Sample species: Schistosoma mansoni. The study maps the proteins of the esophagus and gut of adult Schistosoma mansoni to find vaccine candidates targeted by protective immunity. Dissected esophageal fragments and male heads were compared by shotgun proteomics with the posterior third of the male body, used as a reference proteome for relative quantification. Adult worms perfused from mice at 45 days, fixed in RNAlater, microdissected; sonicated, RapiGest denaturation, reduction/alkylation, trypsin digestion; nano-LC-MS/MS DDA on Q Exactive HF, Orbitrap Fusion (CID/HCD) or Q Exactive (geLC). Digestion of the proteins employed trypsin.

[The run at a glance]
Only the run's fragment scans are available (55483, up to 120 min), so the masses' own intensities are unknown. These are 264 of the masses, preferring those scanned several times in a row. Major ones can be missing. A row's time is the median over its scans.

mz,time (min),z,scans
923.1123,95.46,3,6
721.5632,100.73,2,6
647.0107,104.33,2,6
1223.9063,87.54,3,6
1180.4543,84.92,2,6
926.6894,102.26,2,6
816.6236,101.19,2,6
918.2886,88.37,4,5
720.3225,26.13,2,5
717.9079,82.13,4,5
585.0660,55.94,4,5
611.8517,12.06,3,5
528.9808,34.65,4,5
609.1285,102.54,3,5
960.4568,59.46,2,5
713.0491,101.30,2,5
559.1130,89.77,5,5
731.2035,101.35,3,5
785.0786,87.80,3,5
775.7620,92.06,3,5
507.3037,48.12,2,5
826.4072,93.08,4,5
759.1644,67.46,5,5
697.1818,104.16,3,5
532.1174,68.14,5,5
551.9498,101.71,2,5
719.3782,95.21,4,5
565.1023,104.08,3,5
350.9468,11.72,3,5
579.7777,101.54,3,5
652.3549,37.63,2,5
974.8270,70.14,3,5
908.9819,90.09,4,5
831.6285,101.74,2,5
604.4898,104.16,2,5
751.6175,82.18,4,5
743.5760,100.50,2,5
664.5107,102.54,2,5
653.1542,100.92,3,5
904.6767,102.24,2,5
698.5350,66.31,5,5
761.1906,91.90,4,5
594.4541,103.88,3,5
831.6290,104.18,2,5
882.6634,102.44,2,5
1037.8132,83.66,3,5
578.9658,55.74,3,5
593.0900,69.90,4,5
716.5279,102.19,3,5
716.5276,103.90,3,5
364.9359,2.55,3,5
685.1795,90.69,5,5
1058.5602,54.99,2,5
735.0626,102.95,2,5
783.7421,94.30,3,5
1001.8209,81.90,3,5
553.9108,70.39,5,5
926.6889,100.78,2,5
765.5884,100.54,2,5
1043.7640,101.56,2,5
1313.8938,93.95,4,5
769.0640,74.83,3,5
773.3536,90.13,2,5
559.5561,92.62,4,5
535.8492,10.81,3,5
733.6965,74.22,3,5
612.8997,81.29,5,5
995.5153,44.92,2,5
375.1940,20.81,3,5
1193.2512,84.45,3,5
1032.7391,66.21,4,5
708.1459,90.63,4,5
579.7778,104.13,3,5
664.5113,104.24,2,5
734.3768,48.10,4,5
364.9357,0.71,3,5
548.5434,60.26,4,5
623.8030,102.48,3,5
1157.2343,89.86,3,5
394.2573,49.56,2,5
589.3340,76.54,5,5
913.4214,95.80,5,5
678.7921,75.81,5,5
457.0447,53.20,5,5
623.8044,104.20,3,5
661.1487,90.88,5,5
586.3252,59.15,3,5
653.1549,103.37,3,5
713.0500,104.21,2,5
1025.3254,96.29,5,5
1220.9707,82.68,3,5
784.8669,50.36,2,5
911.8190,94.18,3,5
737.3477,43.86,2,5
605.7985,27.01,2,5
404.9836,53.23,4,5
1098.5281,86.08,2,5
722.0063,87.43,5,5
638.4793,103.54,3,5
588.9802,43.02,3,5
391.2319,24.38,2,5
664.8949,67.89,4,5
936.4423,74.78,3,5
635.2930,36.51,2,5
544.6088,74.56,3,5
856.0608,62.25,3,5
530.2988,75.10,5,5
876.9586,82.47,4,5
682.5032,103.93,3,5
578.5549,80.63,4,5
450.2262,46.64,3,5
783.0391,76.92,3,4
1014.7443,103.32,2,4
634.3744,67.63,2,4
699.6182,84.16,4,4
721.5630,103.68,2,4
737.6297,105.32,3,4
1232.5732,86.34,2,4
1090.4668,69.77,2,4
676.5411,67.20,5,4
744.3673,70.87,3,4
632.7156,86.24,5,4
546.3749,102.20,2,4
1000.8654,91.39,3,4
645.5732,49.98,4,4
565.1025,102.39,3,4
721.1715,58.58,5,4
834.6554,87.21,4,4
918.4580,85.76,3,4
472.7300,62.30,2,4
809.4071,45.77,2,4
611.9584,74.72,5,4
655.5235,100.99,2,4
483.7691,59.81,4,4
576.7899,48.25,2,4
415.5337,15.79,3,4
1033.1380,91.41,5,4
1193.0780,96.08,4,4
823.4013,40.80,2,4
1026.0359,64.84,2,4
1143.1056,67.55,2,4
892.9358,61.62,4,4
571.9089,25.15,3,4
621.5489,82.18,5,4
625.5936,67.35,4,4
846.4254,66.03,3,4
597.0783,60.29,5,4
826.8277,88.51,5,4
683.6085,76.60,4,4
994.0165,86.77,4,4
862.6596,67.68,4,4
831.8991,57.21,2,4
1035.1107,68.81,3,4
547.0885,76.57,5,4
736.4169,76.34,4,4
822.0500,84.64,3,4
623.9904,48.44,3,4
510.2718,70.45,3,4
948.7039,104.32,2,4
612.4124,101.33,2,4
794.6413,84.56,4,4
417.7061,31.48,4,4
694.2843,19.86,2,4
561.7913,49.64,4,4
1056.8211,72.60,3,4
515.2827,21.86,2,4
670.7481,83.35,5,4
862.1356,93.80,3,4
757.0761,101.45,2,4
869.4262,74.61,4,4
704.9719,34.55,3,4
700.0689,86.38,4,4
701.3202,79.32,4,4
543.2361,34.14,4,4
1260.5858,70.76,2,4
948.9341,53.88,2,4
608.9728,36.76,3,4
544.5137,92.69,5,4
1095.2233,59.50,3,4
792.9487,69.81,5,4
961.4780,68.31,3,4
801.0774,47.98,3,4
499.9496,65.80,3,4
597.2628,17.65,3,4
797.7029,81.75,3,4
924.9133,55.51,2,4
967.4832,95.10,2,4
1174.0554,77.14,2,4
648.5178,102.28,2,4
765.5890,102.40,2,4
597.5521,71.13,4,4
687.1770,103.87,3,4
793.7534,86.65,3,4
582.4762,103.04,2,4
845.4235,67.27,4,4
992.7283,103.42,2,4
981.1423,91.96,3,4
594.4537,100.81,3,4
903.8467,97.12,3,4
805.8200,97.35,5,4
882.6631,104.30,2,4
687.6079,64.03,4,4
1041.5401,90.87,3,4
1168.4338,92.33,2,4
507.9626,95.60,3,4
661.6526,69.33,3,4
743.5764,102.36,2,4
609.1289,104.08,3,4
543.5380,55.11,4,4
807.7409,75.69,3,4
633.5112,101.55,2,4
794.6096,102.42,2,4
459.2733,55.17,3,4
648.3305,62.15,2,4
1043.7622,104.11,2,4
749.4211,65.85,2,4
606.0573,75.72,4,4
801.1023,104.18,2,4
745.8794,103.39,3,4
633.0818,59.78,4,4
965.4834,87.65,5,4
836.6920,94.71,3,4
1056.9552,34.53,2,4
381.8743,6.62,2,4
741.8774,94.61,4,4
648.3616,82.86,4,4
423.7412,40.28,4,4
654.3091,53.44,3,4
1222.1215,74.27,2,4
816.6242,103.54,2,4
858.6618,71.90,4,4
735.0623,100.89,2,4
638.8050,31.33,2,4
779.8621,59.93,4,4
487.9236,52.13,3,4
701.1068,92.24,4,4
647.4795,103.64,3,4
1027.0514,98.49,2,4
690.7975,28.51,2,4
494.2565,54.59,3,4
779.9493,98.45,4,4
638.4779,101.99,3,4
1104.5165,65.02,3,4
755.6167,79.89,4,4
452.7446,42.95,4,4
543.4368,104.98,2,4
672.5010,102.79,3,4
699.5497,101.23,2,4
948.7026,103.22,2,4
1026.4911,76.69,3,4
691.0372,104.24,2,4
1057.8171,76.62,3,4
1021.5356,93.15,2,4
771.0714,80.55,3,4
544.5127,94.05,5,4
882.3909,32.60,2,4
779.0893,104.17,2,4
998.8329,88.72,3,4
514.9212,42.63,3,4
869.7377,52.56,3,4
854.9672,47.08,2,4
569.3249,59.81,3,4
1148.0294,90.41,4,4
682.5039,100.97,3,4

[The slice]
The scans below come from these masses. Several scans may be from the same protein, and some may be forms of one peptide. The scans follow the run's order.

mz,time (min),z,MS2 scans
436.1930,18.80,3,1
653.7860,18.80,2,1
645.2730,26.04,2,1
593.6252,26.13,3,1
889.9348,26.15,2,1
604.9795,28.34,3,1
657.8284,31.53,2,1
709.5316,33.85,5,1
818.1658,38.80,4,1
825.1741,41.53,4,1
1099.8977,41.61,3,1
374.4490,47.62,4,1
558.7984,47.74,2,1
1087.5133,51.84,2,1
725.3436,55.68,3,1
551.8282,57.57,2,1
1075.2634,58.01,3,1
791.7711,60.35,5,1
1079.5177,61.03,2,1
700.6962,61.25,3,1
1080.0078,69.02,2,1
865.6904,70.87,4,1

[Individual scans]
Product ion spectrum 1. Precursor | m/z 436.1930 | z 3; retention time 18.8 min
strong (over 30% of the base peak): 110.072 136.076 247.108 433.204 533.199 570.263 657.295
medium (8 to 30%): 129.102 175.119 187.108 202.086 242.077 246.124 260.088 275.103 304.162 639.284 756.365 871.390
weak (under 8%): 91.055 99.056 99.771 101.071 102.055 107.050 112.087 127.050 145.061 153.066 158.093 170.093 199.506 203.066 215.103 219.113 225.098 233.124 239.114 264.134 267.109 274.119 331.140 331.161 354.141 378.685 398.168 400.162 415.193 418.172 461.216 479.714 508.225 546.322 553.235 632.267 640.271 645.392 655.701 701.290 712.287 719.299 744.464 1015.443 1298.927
Candidate: QYGSDVSHEER (confidence 99%)
Fragment assignments:
657.30	y5
570.26	y4
136.08	imm. Y
533.20	b5-H2O
433.20	y3
110.07	imm. H
304.16	y2
175.12	y1
242.08	GSD-H2O internal
871.39	y7
756.37	y6
260.09	GSD internal
275.10	b2-NH3
187.11	VS internal
639.28	y5-H2O
264.13	a2
225.10	SH internal
274.12	b2-H2O
101.07	a1
632.27	b6-H2O
508.23	y9(2+)
267.11	HE internal
127.05	GS-H2O internal
418.17	b4-H2O
719.30	b7-H2O
415.19	y3-H2O
378.69	y6(2+)
145.06	GS internal
479.71	y8(2+)
354.14	SHE internal
158.09	y1-NH3
215.10	DV internal
102.06	imm. E
1015.44	y9
553.24	y4-NH3
331.14	b3-H2O
640.27	y5-NH3
112.09	imm. R-NH3
203.07	SD internal
239.11	HE-CO internal

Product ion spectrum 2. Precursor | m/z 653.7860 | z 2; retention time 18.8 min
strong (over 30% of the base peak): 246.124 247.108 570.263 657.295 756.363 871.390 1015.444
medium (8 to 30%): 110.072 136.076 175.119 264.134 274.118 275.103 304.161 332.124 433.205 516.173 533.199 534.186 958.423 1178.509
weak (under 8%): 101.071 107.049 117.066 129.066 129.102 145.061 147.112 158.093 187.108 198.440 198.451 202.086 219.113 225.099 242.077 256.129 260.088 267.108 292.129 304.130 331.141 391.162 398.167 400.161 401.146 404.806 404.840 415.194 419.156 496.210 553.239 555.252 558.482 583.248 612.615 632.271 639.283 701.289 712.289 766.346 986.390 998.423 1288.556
The same neutral mass as scan 1, in a different charge state and at about the same time. Shared peaks include scan 1's y1, y2, y3, y4, y5, y6, y7 and y9.
Candidate: QYGSDVSHEER (confidence 99%)
Fragment assignments:
1015.44	y9
657.30	y5
756.36	y6
871.39	y7
570.26	y4
304.16	y2
264.13	a2
275.10	b2-NH3
175.12	y1
958.42	y8
533.20	b5-H2O
274.12	b2-H2O
433.21	y3
136.08	imm. Y
1178.51	y10
534.19	b5-NH3
332.12	b3-NH3
110.07	imm. H
242.08	GSD-H2O internal
101.07	a1
998.42	y9-NH3
260.09	GSD internal
117.07	GS-CO internal
986.39	b9-NH3
639.28	y5-H2O
419.16	b4-NH3
415.19	y3-H2O
292.13	b2
553.24	y4-NH3
225.10	SH internal
187.11	VS internal
331.14	b3-H2O
145.06	GS internal
158.09	y1-NH3
267.11	HE internal
632.27	b6-H2O

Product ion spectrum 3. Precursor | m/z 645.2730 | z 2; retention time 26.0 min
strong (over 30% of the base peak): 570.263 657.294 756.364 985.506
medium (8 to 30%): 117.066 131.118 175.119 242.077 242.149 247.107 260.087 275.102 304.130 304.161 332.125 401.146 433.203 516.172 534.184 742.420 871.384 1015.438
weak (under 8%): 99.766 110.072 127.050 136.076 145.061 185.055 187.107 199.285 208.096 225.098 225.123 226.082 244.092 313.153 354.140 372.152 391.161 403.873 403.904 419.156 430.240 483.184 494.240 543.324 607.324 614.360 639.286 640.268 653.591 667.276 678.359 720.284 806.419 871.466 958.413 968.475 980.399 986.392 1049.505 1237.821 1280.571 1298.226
Relative to scan 1, the neutral mass is about 17.03 Da lighter. Shared peaks include scan 1's y1, y2, y3, y4, y5, y6, y7 and y9.
Candidate: [-17.0265]-QYGSDVSHEER (confidence 99%)
Fragment assignments:
657.29	y5
756.36	y6
570.26	y4
275.10	b2
304.16	y2
871.38	y7
175.12	y1
433.20	y3
247.11	a2
516.17	b5-H2O
332.13	b3
534.18	b5
242.08	GSD-H2O internal
117.07	GS-CO internal
304.13	a3
1015.44	y9
260.09	GSD internal
401.15	b4-H2O
136.08	imm. Y
110.07	imm. H
187.11	VS internal
639.29	y5-H2O
225.10	SH internal
419.16	b4
145.06	GS internal
986.39	b9
958.41	y8
354.14	SHE internal
127.05	GS-H2O internal
391.16	a4
640.27	y5-NH3
720.28	b7
483.18	SHEE internal
Likely interfering peptide: LQNEQAIATM[+15.9949]R/2 at m/z 645.83, with b2 242.15, y4 494.24, y5 607.32, y6 678.36, y7 806.42, y9 1049.51

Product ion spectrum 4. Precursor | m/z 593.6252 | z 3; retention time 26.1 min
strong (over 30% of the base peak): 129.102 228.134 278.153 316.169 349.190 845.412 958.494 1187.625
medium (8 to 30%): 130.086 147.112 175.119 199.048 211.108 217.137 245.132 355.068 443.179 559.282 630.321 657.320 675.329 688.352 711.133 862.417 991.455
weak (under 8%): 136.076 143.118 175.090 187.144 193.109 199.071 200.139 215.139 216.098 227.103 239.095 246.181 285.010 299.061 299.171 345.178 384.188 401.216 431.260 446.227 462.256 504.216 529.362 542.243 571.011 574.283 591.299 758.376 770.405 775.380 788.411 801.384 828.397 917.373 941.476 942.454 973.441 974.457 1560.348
Candidate: SKETQTIESSPESEVK (confidence 99%)
Fragment assignments:
129.10	y1-H2O
991.46	y9
688.35	y6
147.11	y1
862.42	y8
675.33	b6
657.32	b6-H2O
443.18	PESE internal
130.09	y1-NH3
246.18	y2
462.26	y4
775.38	y7
973.44	y9-H2O
788.41	b7
770.41	b7-H2O
591.30	y5
446.23	b4
574.28	b5
542.24	PESEV internal
345.18	b3

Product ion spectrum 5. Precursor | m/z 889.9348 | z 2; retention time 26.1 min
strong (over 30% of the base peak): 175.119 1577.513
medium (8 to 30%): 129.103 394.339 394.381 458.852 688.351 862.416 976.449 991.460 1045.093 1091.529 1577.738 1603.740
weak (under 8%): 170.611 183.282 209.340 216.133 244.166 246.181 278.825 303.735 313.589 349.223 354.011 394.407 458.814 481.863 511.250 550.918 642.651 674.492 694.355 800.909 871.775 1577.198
Same neutral mass as scan 4, in a different charge state and at about the same time. Recurring here: scan 4's y2, y6, y8 and y9.
Candidate: SKETQTIESSPESEVK (confidence 90%)
Fragment assignments:
129.10	y1-H2O
688.35	y6
862.42	y8
991.46	y9
1091.53	b10
216.13	b2
246.18	y2

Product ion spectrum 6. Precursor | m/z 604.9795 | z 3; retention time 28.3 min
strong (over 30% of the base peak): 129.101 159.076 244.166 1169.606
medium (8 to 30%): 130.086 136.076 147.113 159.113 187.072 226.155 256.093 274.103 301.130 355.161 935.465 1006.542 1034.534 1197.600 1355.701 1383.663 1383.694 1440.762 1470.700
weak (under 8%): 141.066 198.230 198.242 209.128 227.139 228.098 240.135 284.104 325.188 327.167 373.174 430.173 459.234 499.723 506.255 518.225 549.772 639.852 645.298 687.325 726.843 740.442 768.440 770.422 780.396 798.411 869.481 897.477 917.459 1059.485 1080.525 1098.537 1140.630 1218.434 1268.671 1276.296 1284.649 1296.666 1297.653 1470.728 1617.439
Candidate: DASVYHETRPVQSVPK (confidence 99%)
Fragment assignments:
244.17	y2
159.08	a2
129.10	y1-H2O
256.09	b3-H2O
187.07	b2
226.16	y2-H2O
274.10	b3
147.11	y1
355.16	b4-H2O
136.08	imm. Y
130.09	y1-NH3
1470.70	b13
1440.76	y12
301.13	YH internal
1383.66	b12
1140.63	y10
227.14	y2-NH3
1059.49	b9
430.17	YHE internal
726.84	b13-H2O(2+)
373.17	b4
325.19	PVQ internal
770.42	y13(2+)
518.23	b5-H2O

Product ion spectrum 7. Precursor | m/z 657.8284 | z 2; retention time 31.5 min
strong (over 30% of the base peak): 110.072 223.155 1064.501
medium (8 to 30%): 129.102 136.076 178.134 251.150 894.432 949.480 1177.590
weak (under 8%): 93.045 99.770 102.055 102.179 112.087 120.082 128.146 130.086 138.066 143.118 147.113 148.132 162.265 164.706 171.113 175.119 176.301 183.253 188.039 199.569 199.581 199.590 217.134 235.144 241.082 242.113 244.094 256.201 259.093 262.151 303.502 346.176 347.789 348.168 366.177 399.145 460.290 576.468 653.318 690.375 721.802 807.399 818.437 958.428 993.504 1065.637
Candidate: HIDMQTEAITR (confidence 99%)
Fragment assignments:
1064.50	y9
110.07	imm. H
223.16	a2
1177.59	y10
251.15	b2
949.48	y8
818.44	y7
175.12	y1
460.29	y4
348.17	b3-H2O
366.18	b3
690.38	y6
112.09	imm. R-NH3
102.06	imm. E

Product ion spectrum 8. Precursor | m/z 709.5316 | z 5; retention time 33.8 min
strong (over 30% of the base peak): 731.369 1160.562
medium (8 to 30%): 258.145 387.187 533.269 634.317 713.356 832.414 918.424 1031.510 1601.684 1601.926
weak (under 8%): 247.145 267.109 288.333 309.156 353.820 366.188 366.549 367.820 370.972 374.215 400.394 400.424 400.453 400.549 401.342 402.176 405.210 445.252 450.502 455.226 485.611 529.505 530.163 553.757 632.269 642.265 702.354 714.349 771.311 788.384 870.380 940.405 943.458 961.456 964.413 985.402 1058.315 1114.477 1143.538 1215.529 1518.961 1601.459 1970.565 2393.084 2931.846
Candidate: STGMQHEVDKGVVETTYHEPQTQETPTQTER (confidence 90%)
Fragment assignments:
731.37	y6
634.32	y5
832.41	y7
533.27	y4
713.36	y6-H2O
961.46	y8
943.46	y8-H2O
366.19	y6(2+)
714.35	y6-NH3
985.40	b9
642.27	b6
870.38	b8
267.11	HE internal
405.21	y3
771.31	b7
455.23	PQTQ internal
402.18	TYH internal

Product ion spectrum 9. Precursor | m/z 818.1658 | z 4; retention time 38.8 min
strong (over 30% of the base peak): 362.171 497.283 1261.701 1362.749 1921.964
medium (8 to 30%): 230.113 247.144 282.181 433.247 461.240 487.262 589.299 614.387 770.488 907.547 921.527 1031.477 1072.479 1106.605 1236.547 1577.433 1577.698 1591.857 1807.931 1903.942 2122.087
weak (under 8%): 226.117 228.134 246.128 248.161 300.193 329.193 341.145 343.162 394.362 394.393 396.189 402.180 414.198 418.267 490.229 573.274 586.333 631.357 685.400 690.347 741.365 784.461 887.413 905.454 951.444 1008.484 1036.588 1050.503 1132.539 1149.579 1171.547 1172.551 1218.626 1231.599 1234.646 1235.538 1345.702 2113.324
Candidate: VFDVQTQSGSVTVNSETQTPQEHRPVVATK (confidence 99%)
Fragment assignments:
1261.70	y11
362.17	b3
1921.96	y17
1362.75	y12
907.55	y8
1031.48	b10-H2O
614.39	y6
2122.09	y19
230.11	QT internal
1591.86	y14
247.14	b2
1807.93	y16
589.30	b5
433.25	a4
770.49	y7
461.24	b4
343.16	DVQ internal
1231.60	b12-H2O
418.27	y4
631.36	y11(2+)
248.16	y2
1036.59	y9
690.35	b6
490.23	FDVQ internal
228.13	VQ internal
226.12	PQ internal
Likely interfering peptide: VSLVYGQM[+15.9949]NEPPGAR/2 at m/z 817.40, with b3 300.19, y5 497.28, b9 1008.48, y10 1072.48

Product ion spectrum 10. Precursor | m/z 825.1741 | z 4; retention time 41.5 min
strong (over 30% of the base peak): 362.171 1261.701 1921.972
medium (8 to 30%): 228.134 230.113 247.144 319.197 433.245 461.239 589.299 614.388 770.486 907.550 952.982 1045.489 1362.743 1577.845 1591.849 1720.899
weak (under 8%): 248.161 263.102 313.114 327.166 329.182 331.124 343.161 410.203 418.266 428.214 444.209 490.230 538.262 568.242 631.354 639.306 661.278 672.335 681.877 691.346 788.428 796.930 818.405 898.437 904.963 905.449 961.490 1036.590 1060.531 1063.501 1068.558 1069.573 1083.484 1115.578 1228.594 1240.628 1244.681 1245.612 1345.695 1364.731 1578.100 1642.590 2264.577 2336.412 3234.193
Candidate: VFDVQTQSGTVTINSETQTPQEHRPVVATK (confidence 99%)
Fragment assignments:
1261.70	y11
362.17	b3
1921.97	y17
230.11	QT internal
907.55	y8
614.39	y6
1362.74	y12
247.14	b2
433.25	a4
589.30	b5
1045.49	b10-H2O
770.49	y7
461.24	b4
1720.90	y15
1591.85	y14
952.98	y17-NH3(2+)
319.20	y3
228.13	VQ internal
490.23	FDVQ internal
1063.50	b10
343.16	DVQ internal
631.35	y11(2+)
1245.61	b12-H2O
263.10	FD internal
248.16	y2
961.49	y17(2+)
1244.68	y11-NH3
1068.56	y19(2+)
327.17	QTP internal
672.34	b6-H2O
329.18	VQT internal
444.21	DVQT internal
681.88	y12(2+)
331.12	NSE internal
1036.59	y9
428.21	TQTP internal
418.27	y4
818.41	b7
313.11	NSE-H2O internal

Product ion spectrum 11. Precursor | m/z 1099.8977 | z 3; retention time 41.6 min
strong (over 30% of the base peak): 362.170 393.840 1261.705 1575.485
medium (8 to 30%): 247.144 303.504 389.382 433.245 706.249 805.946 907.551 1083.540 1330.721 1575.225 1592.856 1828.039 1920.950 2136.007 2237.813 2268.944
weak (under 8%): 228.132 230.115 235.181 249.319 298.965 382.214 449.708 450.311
The same neutral mass as scan 10, in a different charge state and at about the same time. Shared peaks include that scan's b2, b3, y8 and y11.
Candidate: VFDVQTQSGTVTINSETQTPQEHRPVVATK (confidence 60%)
Fragment assignments:
362.17	b3
1261.71	y11
907.55	y8
247.14	b2

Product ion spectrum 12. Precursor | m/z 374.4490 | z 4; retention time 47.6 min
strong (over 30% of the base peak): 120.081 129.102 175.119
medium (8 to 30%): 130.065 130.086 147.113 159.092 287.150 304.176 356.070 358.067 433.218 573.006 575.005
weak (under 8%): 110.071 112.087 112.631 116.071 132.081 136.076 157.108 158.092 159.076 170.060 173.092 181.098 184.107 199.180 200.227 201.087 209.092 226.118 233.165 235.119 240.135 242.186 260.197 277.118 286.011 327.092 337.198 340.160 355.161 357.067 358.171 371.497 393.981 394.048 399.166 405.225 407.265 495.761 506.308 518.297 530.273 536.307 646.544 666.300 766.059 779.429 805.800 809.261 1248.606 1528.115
Candidate: FREPWDKEFLK (confidence 99%)
Fragment assignments:
120.08	imm. F
129.10	y1-H2O
159.09	imm. W
147.11	y1
130.09	y1-NH3
287.15	b2-NH3
304.18	b2
433.22	b3
260.20	y2
779.43	y6
536.31	y4
405.23	a3
518.30	y4-H2O
530.27	b4
112.09	imm. R-NH3
407.27	y3
277.12	EF internal
242.19	y2-H2O
399.17	PWD internal

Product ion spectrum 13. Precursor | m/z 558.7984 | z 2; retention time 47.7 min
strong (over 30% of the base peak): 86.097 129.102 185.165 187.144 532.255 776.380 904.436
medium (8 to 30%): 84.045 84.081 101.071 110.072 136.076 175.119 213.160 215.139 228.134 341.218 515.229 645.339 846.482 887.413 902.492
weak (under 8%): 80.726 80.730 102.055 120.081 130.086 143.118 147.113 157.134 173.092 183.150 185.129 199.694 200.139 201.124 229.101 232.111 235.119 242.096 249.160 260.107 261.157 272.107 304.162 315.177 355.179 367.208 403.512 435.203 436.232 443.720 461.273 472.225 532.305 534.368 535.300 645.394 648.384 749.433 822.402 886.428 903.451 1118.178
Candidate: LVQMIPMER (confidence 99%)
Fragment assignments:
86.10	imm. L/I
532.26	y4
904.44	y7
185.17	a2
776.38	y6
645.34	y5
101.07	imm. Q
887.41	y7-NH3
175.12	y1
341.22	b3
84.05	imm. E-H2O
515.23	y4-NH3
213.16	b2
228.13	VQ internal
102.06	imm. E
200.14	VQ-CO internal
260.11	QM internal
443.72	y7-H2O(2+)
886.43	y7-H2O
232.11	QM-CO internal
304.16	y2
229.10	PM internal
435.20	y3

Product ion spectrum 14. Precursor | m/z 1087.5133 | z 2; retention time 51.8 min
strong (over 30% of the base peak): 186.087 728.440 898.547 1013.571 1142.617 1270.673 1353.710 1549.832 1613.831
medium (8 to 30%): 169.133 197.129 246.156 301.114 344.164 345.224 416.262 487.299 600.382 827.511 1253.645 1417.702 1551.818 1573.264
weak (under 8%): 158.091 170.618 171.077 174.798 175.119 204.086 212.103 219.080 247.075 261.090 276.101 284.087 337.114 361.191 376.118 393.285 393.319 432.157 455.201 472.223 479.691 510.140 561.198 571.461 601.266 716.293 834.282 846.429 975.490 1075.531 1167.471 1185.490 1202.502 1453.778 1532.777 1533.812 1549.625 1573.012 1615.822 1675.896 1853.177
Candidate: NADMEPVM[+15.9949]QEDAVQIAAVAR (confidence 99%)
Fragment assignments:
1549.83	y15-CH4SO
1613.83	y15
1270.67	y12
1353.71	y13-CH4SO
1142.62	y11
728.44	y7
1013.57	y10
186.09	b2
898.55	y9
301.11	b3
487.30	y5
827.51	y8
344.16	PVM[+15.9949] internal
416.26	y4
1253.65	y12-NH3
600.38	y6
1417.70	y13
246.16	y2
197.13	PV internal
169.13	PV-CO internal
345.22	y3
158.09	a2
261.09	ME internal
601.27	PVM[+15.9949]QE internal
175.12	y1
561.20	b5
432.16	b4
472.22	PVM[+15.9949]Q internal
716.29	PVM[+15.9949]QED internal
219.08	DM-CO internal
376.12	DME internal
247.08	DM internal
284.09	b3-NH3
276.10	M[+15.9949]Q internal

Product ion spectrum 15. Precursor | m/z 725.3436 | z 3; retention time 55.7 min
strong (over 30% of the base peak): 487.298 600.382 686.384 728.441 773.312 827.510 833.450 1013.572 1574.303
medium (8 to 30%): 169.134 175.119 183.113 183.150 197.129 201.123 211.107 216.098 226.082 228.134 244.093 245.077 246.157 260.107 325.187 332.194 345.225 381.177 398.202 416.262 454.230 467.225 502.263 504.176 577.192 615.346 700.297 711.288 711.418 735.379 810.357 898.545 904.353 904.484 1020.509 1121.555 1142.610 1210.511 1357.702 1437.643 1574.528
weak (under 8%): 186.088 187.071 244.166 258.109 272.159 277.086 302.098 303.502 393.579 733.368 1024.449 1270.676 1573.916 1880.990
The same neutral mass as scan 14, at another charge, but 4 min later. A modification may sit on another residue here, which would move the fragments between the two sites. Recurring here: that scan's y5, y6, y7, y8, y9, y10, y11 and y12.
Candidate: NADM[+15.9949]EPVMQEDAVQIAAVAR (confidence 99%)
Fragment assignments:
728.44	y7
487.30	y5
600.38	y6
827.51	y8
773.31	b7
1013.57	y10
1142.61	y11
175.12	y1
898.55	y9
416.26	y4
577.19	b5
228.13	VQ internal
197.13	PV internal
711.42	y7-NH3
904.35	b8
345.23	y3
246.16	y2
245.08	ED internal
260.11	MQ internal
169.13	PV-CO internal
504.18	MQED internal
700.30	PVMQED internal
277.09	M[+15.9949]E internal
186.09	b2
1270.68	y12
187.07	AD internal
258.11	QE internal

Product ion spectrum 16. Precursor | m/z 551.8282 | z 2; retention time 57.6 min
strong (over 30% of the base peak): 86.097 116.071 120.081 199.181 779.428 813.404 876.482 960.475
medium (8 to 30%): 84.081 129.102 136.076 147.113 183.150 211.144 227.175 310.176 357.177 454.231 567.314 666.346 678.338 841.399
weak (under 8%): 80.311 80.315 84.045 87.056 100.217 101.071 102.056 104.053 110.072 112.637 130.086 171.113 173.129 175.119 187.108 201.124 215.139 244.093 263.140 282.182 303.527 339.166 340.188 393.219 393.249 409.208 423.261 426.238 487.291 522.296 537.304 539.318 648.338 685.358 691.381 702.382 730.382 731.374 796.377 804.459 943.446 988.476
Candidate: LLPLENLYK (confidence 99%)
Fragment assignments:
86.10	imm. L/I
876.48	y7
199.18	a2
779.43	y6
666.35	y5
183.15	LP-CO internal
136.08	imm. Y
129.10	y1-H2O
567.31	PLENL internal
454.23	PLEN internal
84.08	imm. K-NH3
147.11	y1
211.14	LP internal
310.18	y2
357.18	LEN internal
227.18	b2
340.19	PLE internal
537.30	y4
130.09	y1-NH3
84.05	imm. E-H2O
102.06	imm. E
648.34	y5-H2O
244.09	EN internal
423.26	y3
339.17	LEN-H2O internal
730.38	PLENLY internal
87.06	imm. N

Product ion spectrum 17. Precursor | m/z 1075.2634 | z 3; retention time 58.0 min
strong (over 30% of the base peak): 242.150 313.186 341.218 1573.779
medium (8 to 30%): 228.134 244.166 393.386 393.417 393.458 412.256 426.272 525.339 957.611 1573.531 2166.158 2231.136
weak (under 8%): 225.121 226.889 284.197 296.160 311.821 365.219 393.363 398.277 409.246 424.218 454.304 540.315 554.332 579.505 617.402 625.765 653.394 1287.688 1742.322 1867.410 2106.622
Candidate: LQAIVQPPTINTETQTM[+15.9949]VERPPPVILPPK (confidence 90%)
Fragment assignments:
341.22	y3
313.19	b3
242.15	b2
957.61	y9
426.27	b4
412.26	QAIV internal
525.34	b5
228.13	VQ internal
244.17	y2
398.28	a4
284.20	y5(2+)
225.12	b2-NH3
296.16	b3-NH3
653.39	b6
454.30	y4
617.40	PPPVIL internal
424.22	QPPT internal
409.25	b4-NH3

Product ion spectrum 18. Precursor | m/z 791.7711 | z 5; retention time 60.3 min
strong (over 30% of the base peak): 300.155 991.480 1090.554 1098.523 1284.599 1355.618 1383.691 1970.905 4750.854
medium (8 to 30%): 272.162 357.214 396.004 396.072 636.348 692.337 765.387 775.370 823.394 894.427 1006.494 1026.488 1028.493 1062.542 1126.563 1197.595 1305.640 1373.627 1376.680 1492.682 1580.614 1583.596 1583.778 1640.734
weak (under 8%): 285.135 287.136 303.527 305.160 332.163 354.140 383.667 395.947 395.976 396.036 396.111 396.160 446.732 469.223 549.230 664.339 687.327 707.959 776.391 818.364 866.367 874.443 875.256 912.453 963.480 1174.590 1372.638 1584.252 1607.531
Candidate: DAIVETHGPAVTGGAFDTSGTPFSFHAGEGFEEGRFEK (confidence 90%)
Fragment assignments:
1284.60	y11
1090.55	b11
991.48	b10
300.16	b3
1970.91	y17
1098.52	y9
1355.62	y12
1492.68	y13
823.39	b8
1376.68	b15
1373.63	y26-H2O(2+)
636.35	y5
272.16	a3
894.43	y7
1305.64	b14
765.39	y6
687.33	PFSFHA internal
287.14	TGGA internal
285.14	FH internal
332.16	PFS internal

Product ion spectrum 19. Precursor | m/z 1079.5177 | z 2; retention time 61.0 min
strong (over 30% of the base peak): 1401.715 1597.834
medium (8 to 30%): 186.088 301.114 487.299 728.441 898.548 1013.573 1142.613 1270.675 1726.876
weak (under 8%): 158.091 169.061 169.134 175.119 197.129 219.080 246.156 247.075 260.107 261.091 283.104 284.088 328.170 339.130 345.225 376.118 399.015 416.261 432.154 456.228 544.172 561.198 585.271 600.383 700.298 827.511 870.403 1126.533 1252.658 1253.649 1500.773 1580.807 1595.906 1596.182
Against scan 15, the neutral mass is about 15.99 Da lighter. Recurring here: scan 15's y5, y6, y7, y8, y9, y10, y11 and y12. Moved by the same mass: that scan's b5 to 561.20.
Candidate: NADMEPVMQEDAVQIAAVAR (confidence 99%)
Fragment assignments:
1597.83	y15
1401.72	y13
1270.68	y12
1142.61	y11
898.55	y9
186.09	b2
1013.57	y10
301.11	b3
728.44	y7
1726.88	y16
487.30	y5
827.51	y8
1500.77	y14
1253.65	y12-NH3
197.13	PV internal
416.26	y4
600.38	y6
169.13	PV-CO internal
432.15	b4
561.20	b5
169.06	b2-NH3
175.12	y1
246.16	y2
261.09	ME internal
247.08	DM internal
219.08	DM-CO internal
376.12	DME internal
456.23	PVMQ internal
260.11	MQ internal
158.09	a2
1580.81	y15-NH3
345.23	y3
284.09	b3-NH3
328.17	PVM internal
585.27	PVMQE internal
544.17	b5-NH3
283.10	b3-H2O
1252.66	y12-H2O
700.30	PVMQED internal

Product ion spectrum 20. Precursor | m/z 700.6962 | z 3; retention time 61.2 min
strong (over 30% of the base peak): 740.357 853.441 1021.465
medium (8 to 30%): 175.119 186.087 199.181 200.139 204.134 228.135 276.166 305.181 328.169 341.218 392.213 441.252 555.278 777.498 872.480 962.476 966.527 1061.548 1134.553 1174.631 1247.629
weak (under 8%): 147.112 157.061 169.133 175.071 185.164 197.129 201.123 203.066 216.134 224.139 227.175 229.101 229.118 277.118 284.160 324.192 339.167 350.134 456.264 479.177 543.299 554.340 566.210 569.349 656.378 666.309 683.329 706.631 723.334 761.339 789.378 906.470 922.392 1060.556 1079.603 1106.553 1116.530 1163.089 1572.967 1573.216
Candidate: SDFESKPMVLLIGQYSTGK (confidence 99%)
Fragment assignments:
740.36	y7
853.44	y8
1021.47	b9
1134.55	b10
555.28	y5
392.21	y4
966.53	y9
305.18	y3
328.17	PMV internal
186.09	GQ internal
204.13	y2
441.25	PMVL internal
199.18	LL-CO internal
1247.63	b11
216.13	SK internal
1116.53	b10-H2O
203.07	b2
456.26	KPMV internal
229.10	PM internal
147.11	y1
175.07	a2
922.39	b8
277.12	FE internal
666.31	y6-NH3
683.33	y6
350.13	b3
723.33	y7-NH3
554.34	PMVLL internal
479.18	b4
1079.60	y10
227.18	LL internal
566.21	b5
1106.55	a10

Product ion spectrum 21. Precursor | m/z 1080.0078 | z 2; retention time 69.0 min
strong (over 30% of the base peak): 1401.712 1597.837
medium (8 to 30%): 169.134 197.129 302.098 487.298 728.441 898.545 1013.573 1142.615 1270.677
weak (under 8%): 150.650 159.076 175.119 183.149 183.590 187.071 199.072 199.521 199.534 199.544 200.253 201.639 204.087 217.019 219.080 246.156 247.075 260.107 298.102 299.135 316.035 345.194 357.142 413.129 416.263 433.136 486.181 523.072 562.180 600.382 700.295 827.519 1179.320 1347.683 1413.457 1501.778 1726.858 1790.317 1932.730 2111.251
Against scan 19, the neutral mass is about 0.98 Da heavier. The peaks in common include scan 19's y6, y7, y9, y10, y11, y12, y13 and y15. Moved by the same mass: scan 19's b2 to 187.07, b3 to 302.10, b4 to 433.14, b5 to 562.18.
Candidate: N[+0.9840]ADMEPVMQEDAVQIAAVAR (confidence 98%)
Fragment assignments:
1597.84	y15
1401.71	y13
1142.62	y11
898.55	y9
302.10	b3
1270.68	y12
1013.57	y10
728.44	y7
169.13	PV-CO internal
197.13	PV internal
487.30	y5
175.12	y1
246.16	y2
416.26	y4
433.14	b4
219.08	DM-CO internal
600.38	y6
700.30	PVMQED internal
187.07	b2
562.18	b5
159.08	a2
247.08	DM internal
260.11	MQ internal

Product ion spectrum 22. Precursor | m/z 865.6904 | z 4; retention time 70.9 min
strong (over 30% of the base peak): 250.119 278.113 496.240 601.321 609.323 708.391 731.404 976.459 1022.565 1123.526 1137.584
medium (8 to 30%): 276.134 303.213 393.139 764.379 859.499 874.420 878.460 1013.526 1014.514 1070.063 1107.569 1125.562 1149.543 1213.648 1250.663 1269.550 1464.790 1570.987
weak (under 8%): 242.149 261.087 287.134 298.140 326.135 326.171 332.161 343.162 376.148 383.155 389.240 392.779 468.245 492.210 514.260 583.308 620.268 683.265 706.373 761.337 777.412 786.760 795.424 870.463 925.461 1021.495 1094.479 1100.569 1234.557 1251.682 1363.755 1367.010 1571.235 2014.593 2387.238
Candidate: NYDVQTQSGTINISQAFQTLLDYKPTTEKR (confidence 99%)
Fragment assignments:
731.40	y6
1022.57	y8
278.11	b2
250.12	a2
1137.58	y9
393.14	b3
1250.66	y10
1013.53	y17(2+)
303.21	y2
1464.79	y12
859.50	y7
276.13	FQ internal
1070.06	y18(2+)
261.09	b2-NH3
1363.76	y11
492.21	b4
287.13	SQA internal
1094.48	b10
870.46	y14(2+)
343.16	DVQ internal
620.27	b5
Likely interfering peptide: FRC[+57.0215]PEALFQPSFLGMEASGIHETTYNSIMK/4 at m/z 866.16, with b6 761.34, b7 874.42, b8 1021.50, b9 1149.54

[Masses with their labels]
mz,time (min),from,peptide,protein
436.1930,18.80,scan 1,QYGSDVSHEER,Dynein light chain (A0A3Q0KUT2)
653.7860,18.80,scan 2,QYGSDVSHEER,Dynein light chain (A0A3Q0KUT2)
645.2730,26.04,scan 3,[-17.0265]-QYGSDVSHEER,Dynein light chain (A0A3Q0KUT2)
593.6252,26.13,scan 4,SKETQTIESSPESEVK,SH3_10 domain-containing protein (A0A5K4F489)
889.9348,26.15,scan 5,SKETQTIESSPESEVK,SH3_10 domain-containing protein (A0A5K4F489)
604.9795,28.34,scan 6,DASVYHETRPVQSVPK,SH3_10 domain-containing protein (A0A5K4F489)
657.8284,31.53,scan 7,HIDMQTEAITR,SH3_10 domain-containing protein (A0A5K4F489)
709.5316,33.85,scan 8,STGMQHEVDKGVVETTYHEPQTQETPTQTER,SH3_10 domain-containing protein (A0A5K4F489)
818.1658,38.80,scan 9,VFDVQTQSGSVTVNSETQTPQEHRPVVATK,SH3_10 domain-containing protein (A0A5K4F489)
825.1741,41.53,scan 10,VFDVQTQSGTVTINSETQTPQEHRPVVATK,SH3_10 domain-containing protein (A0A5K4F489)
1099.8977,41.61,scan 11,VFDVQTQSGTVTINSETQTPQEHRPVVATK (uncertain),"SH3_10 domain-containing protein (A0A5K4F489), if the peptide is right"
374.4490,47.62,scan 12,FREPWDKEFLK,Eh domain containing/past-1-related (A0A3Q0KGY0)
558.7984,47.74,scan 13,LVQMIPMER,Eh domain containing/past-1-related (A0A3Q0KGY0)
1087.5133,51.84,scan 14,NADMEPVM[+15.9949]QEDAVQIAAVAR,Dynein light chain (A0A3Q0KUT2)
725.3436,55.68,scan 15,NADM[+15.9949]EPVMQEDAVQIAAVAR,Dynein light chain (A0A3Q0KUT2)
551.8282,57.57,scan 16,LLPLENLYK,Eh domain containing/past-1-related (A0A3Q0KGY0)
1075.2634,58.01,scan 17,LQAIVQPPTINTETQTM[+15.9949]VERPPPVILPPK,SH3_10 domain-containing protein (A0A5K4F489)
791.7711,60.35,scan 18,DAIVETHGPAVTGGAFDTSGTPFSFHAGEGFEEGRFEK,Eh domain containing/past-1-related (A0A3Q0KGY0)
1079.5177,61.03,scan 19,NADMEPVMQEDAVQIAAVAR,Dynein light chain (A0A3Q0KUT2)
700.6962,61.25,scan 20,SDFESKPMVLLIGQYSTGK,Eh domain containing/past-1-related (A0A3Q0KGY0)
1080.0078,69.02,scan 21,N[+0.9840]ADMEPVMQEDAVQIAAVAR,Dynein light chain (A0A3Q0KUT2)
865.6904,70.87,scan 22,NYDVQTQSGTINISQAFQTLLDYKPTTEKR,SH3_10 domain-containing protein (A0A5K4F489)

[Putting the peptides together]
- Scans 1, 2, 3, 14, 15, 19 and 21: 2 peptides of Dynein light chain (A0A3Q0KUT2). These scans cover residues 10-29 and 61-71 of its 89 residues.
- Scans 4, 5, 6, 7, 8, 9, 10, 17 and 22: 8 peptides of SH3_10 domain-containing protein (A0A5K4F489). These scans cover residues 1550-1560, 1600-1615, 1629-1689, 1752-1826 and 2117-2146 of its 2426 residues. Scan 11 may belong here too.
- Scans 12, 13, 16, 18 and 20: 5 peptides of Eh domain containing/past-1-related (A0A3Q0KGY0). These scans cover residues 31-39, 51-69, 391-437 and 444-454 of its 544 residues.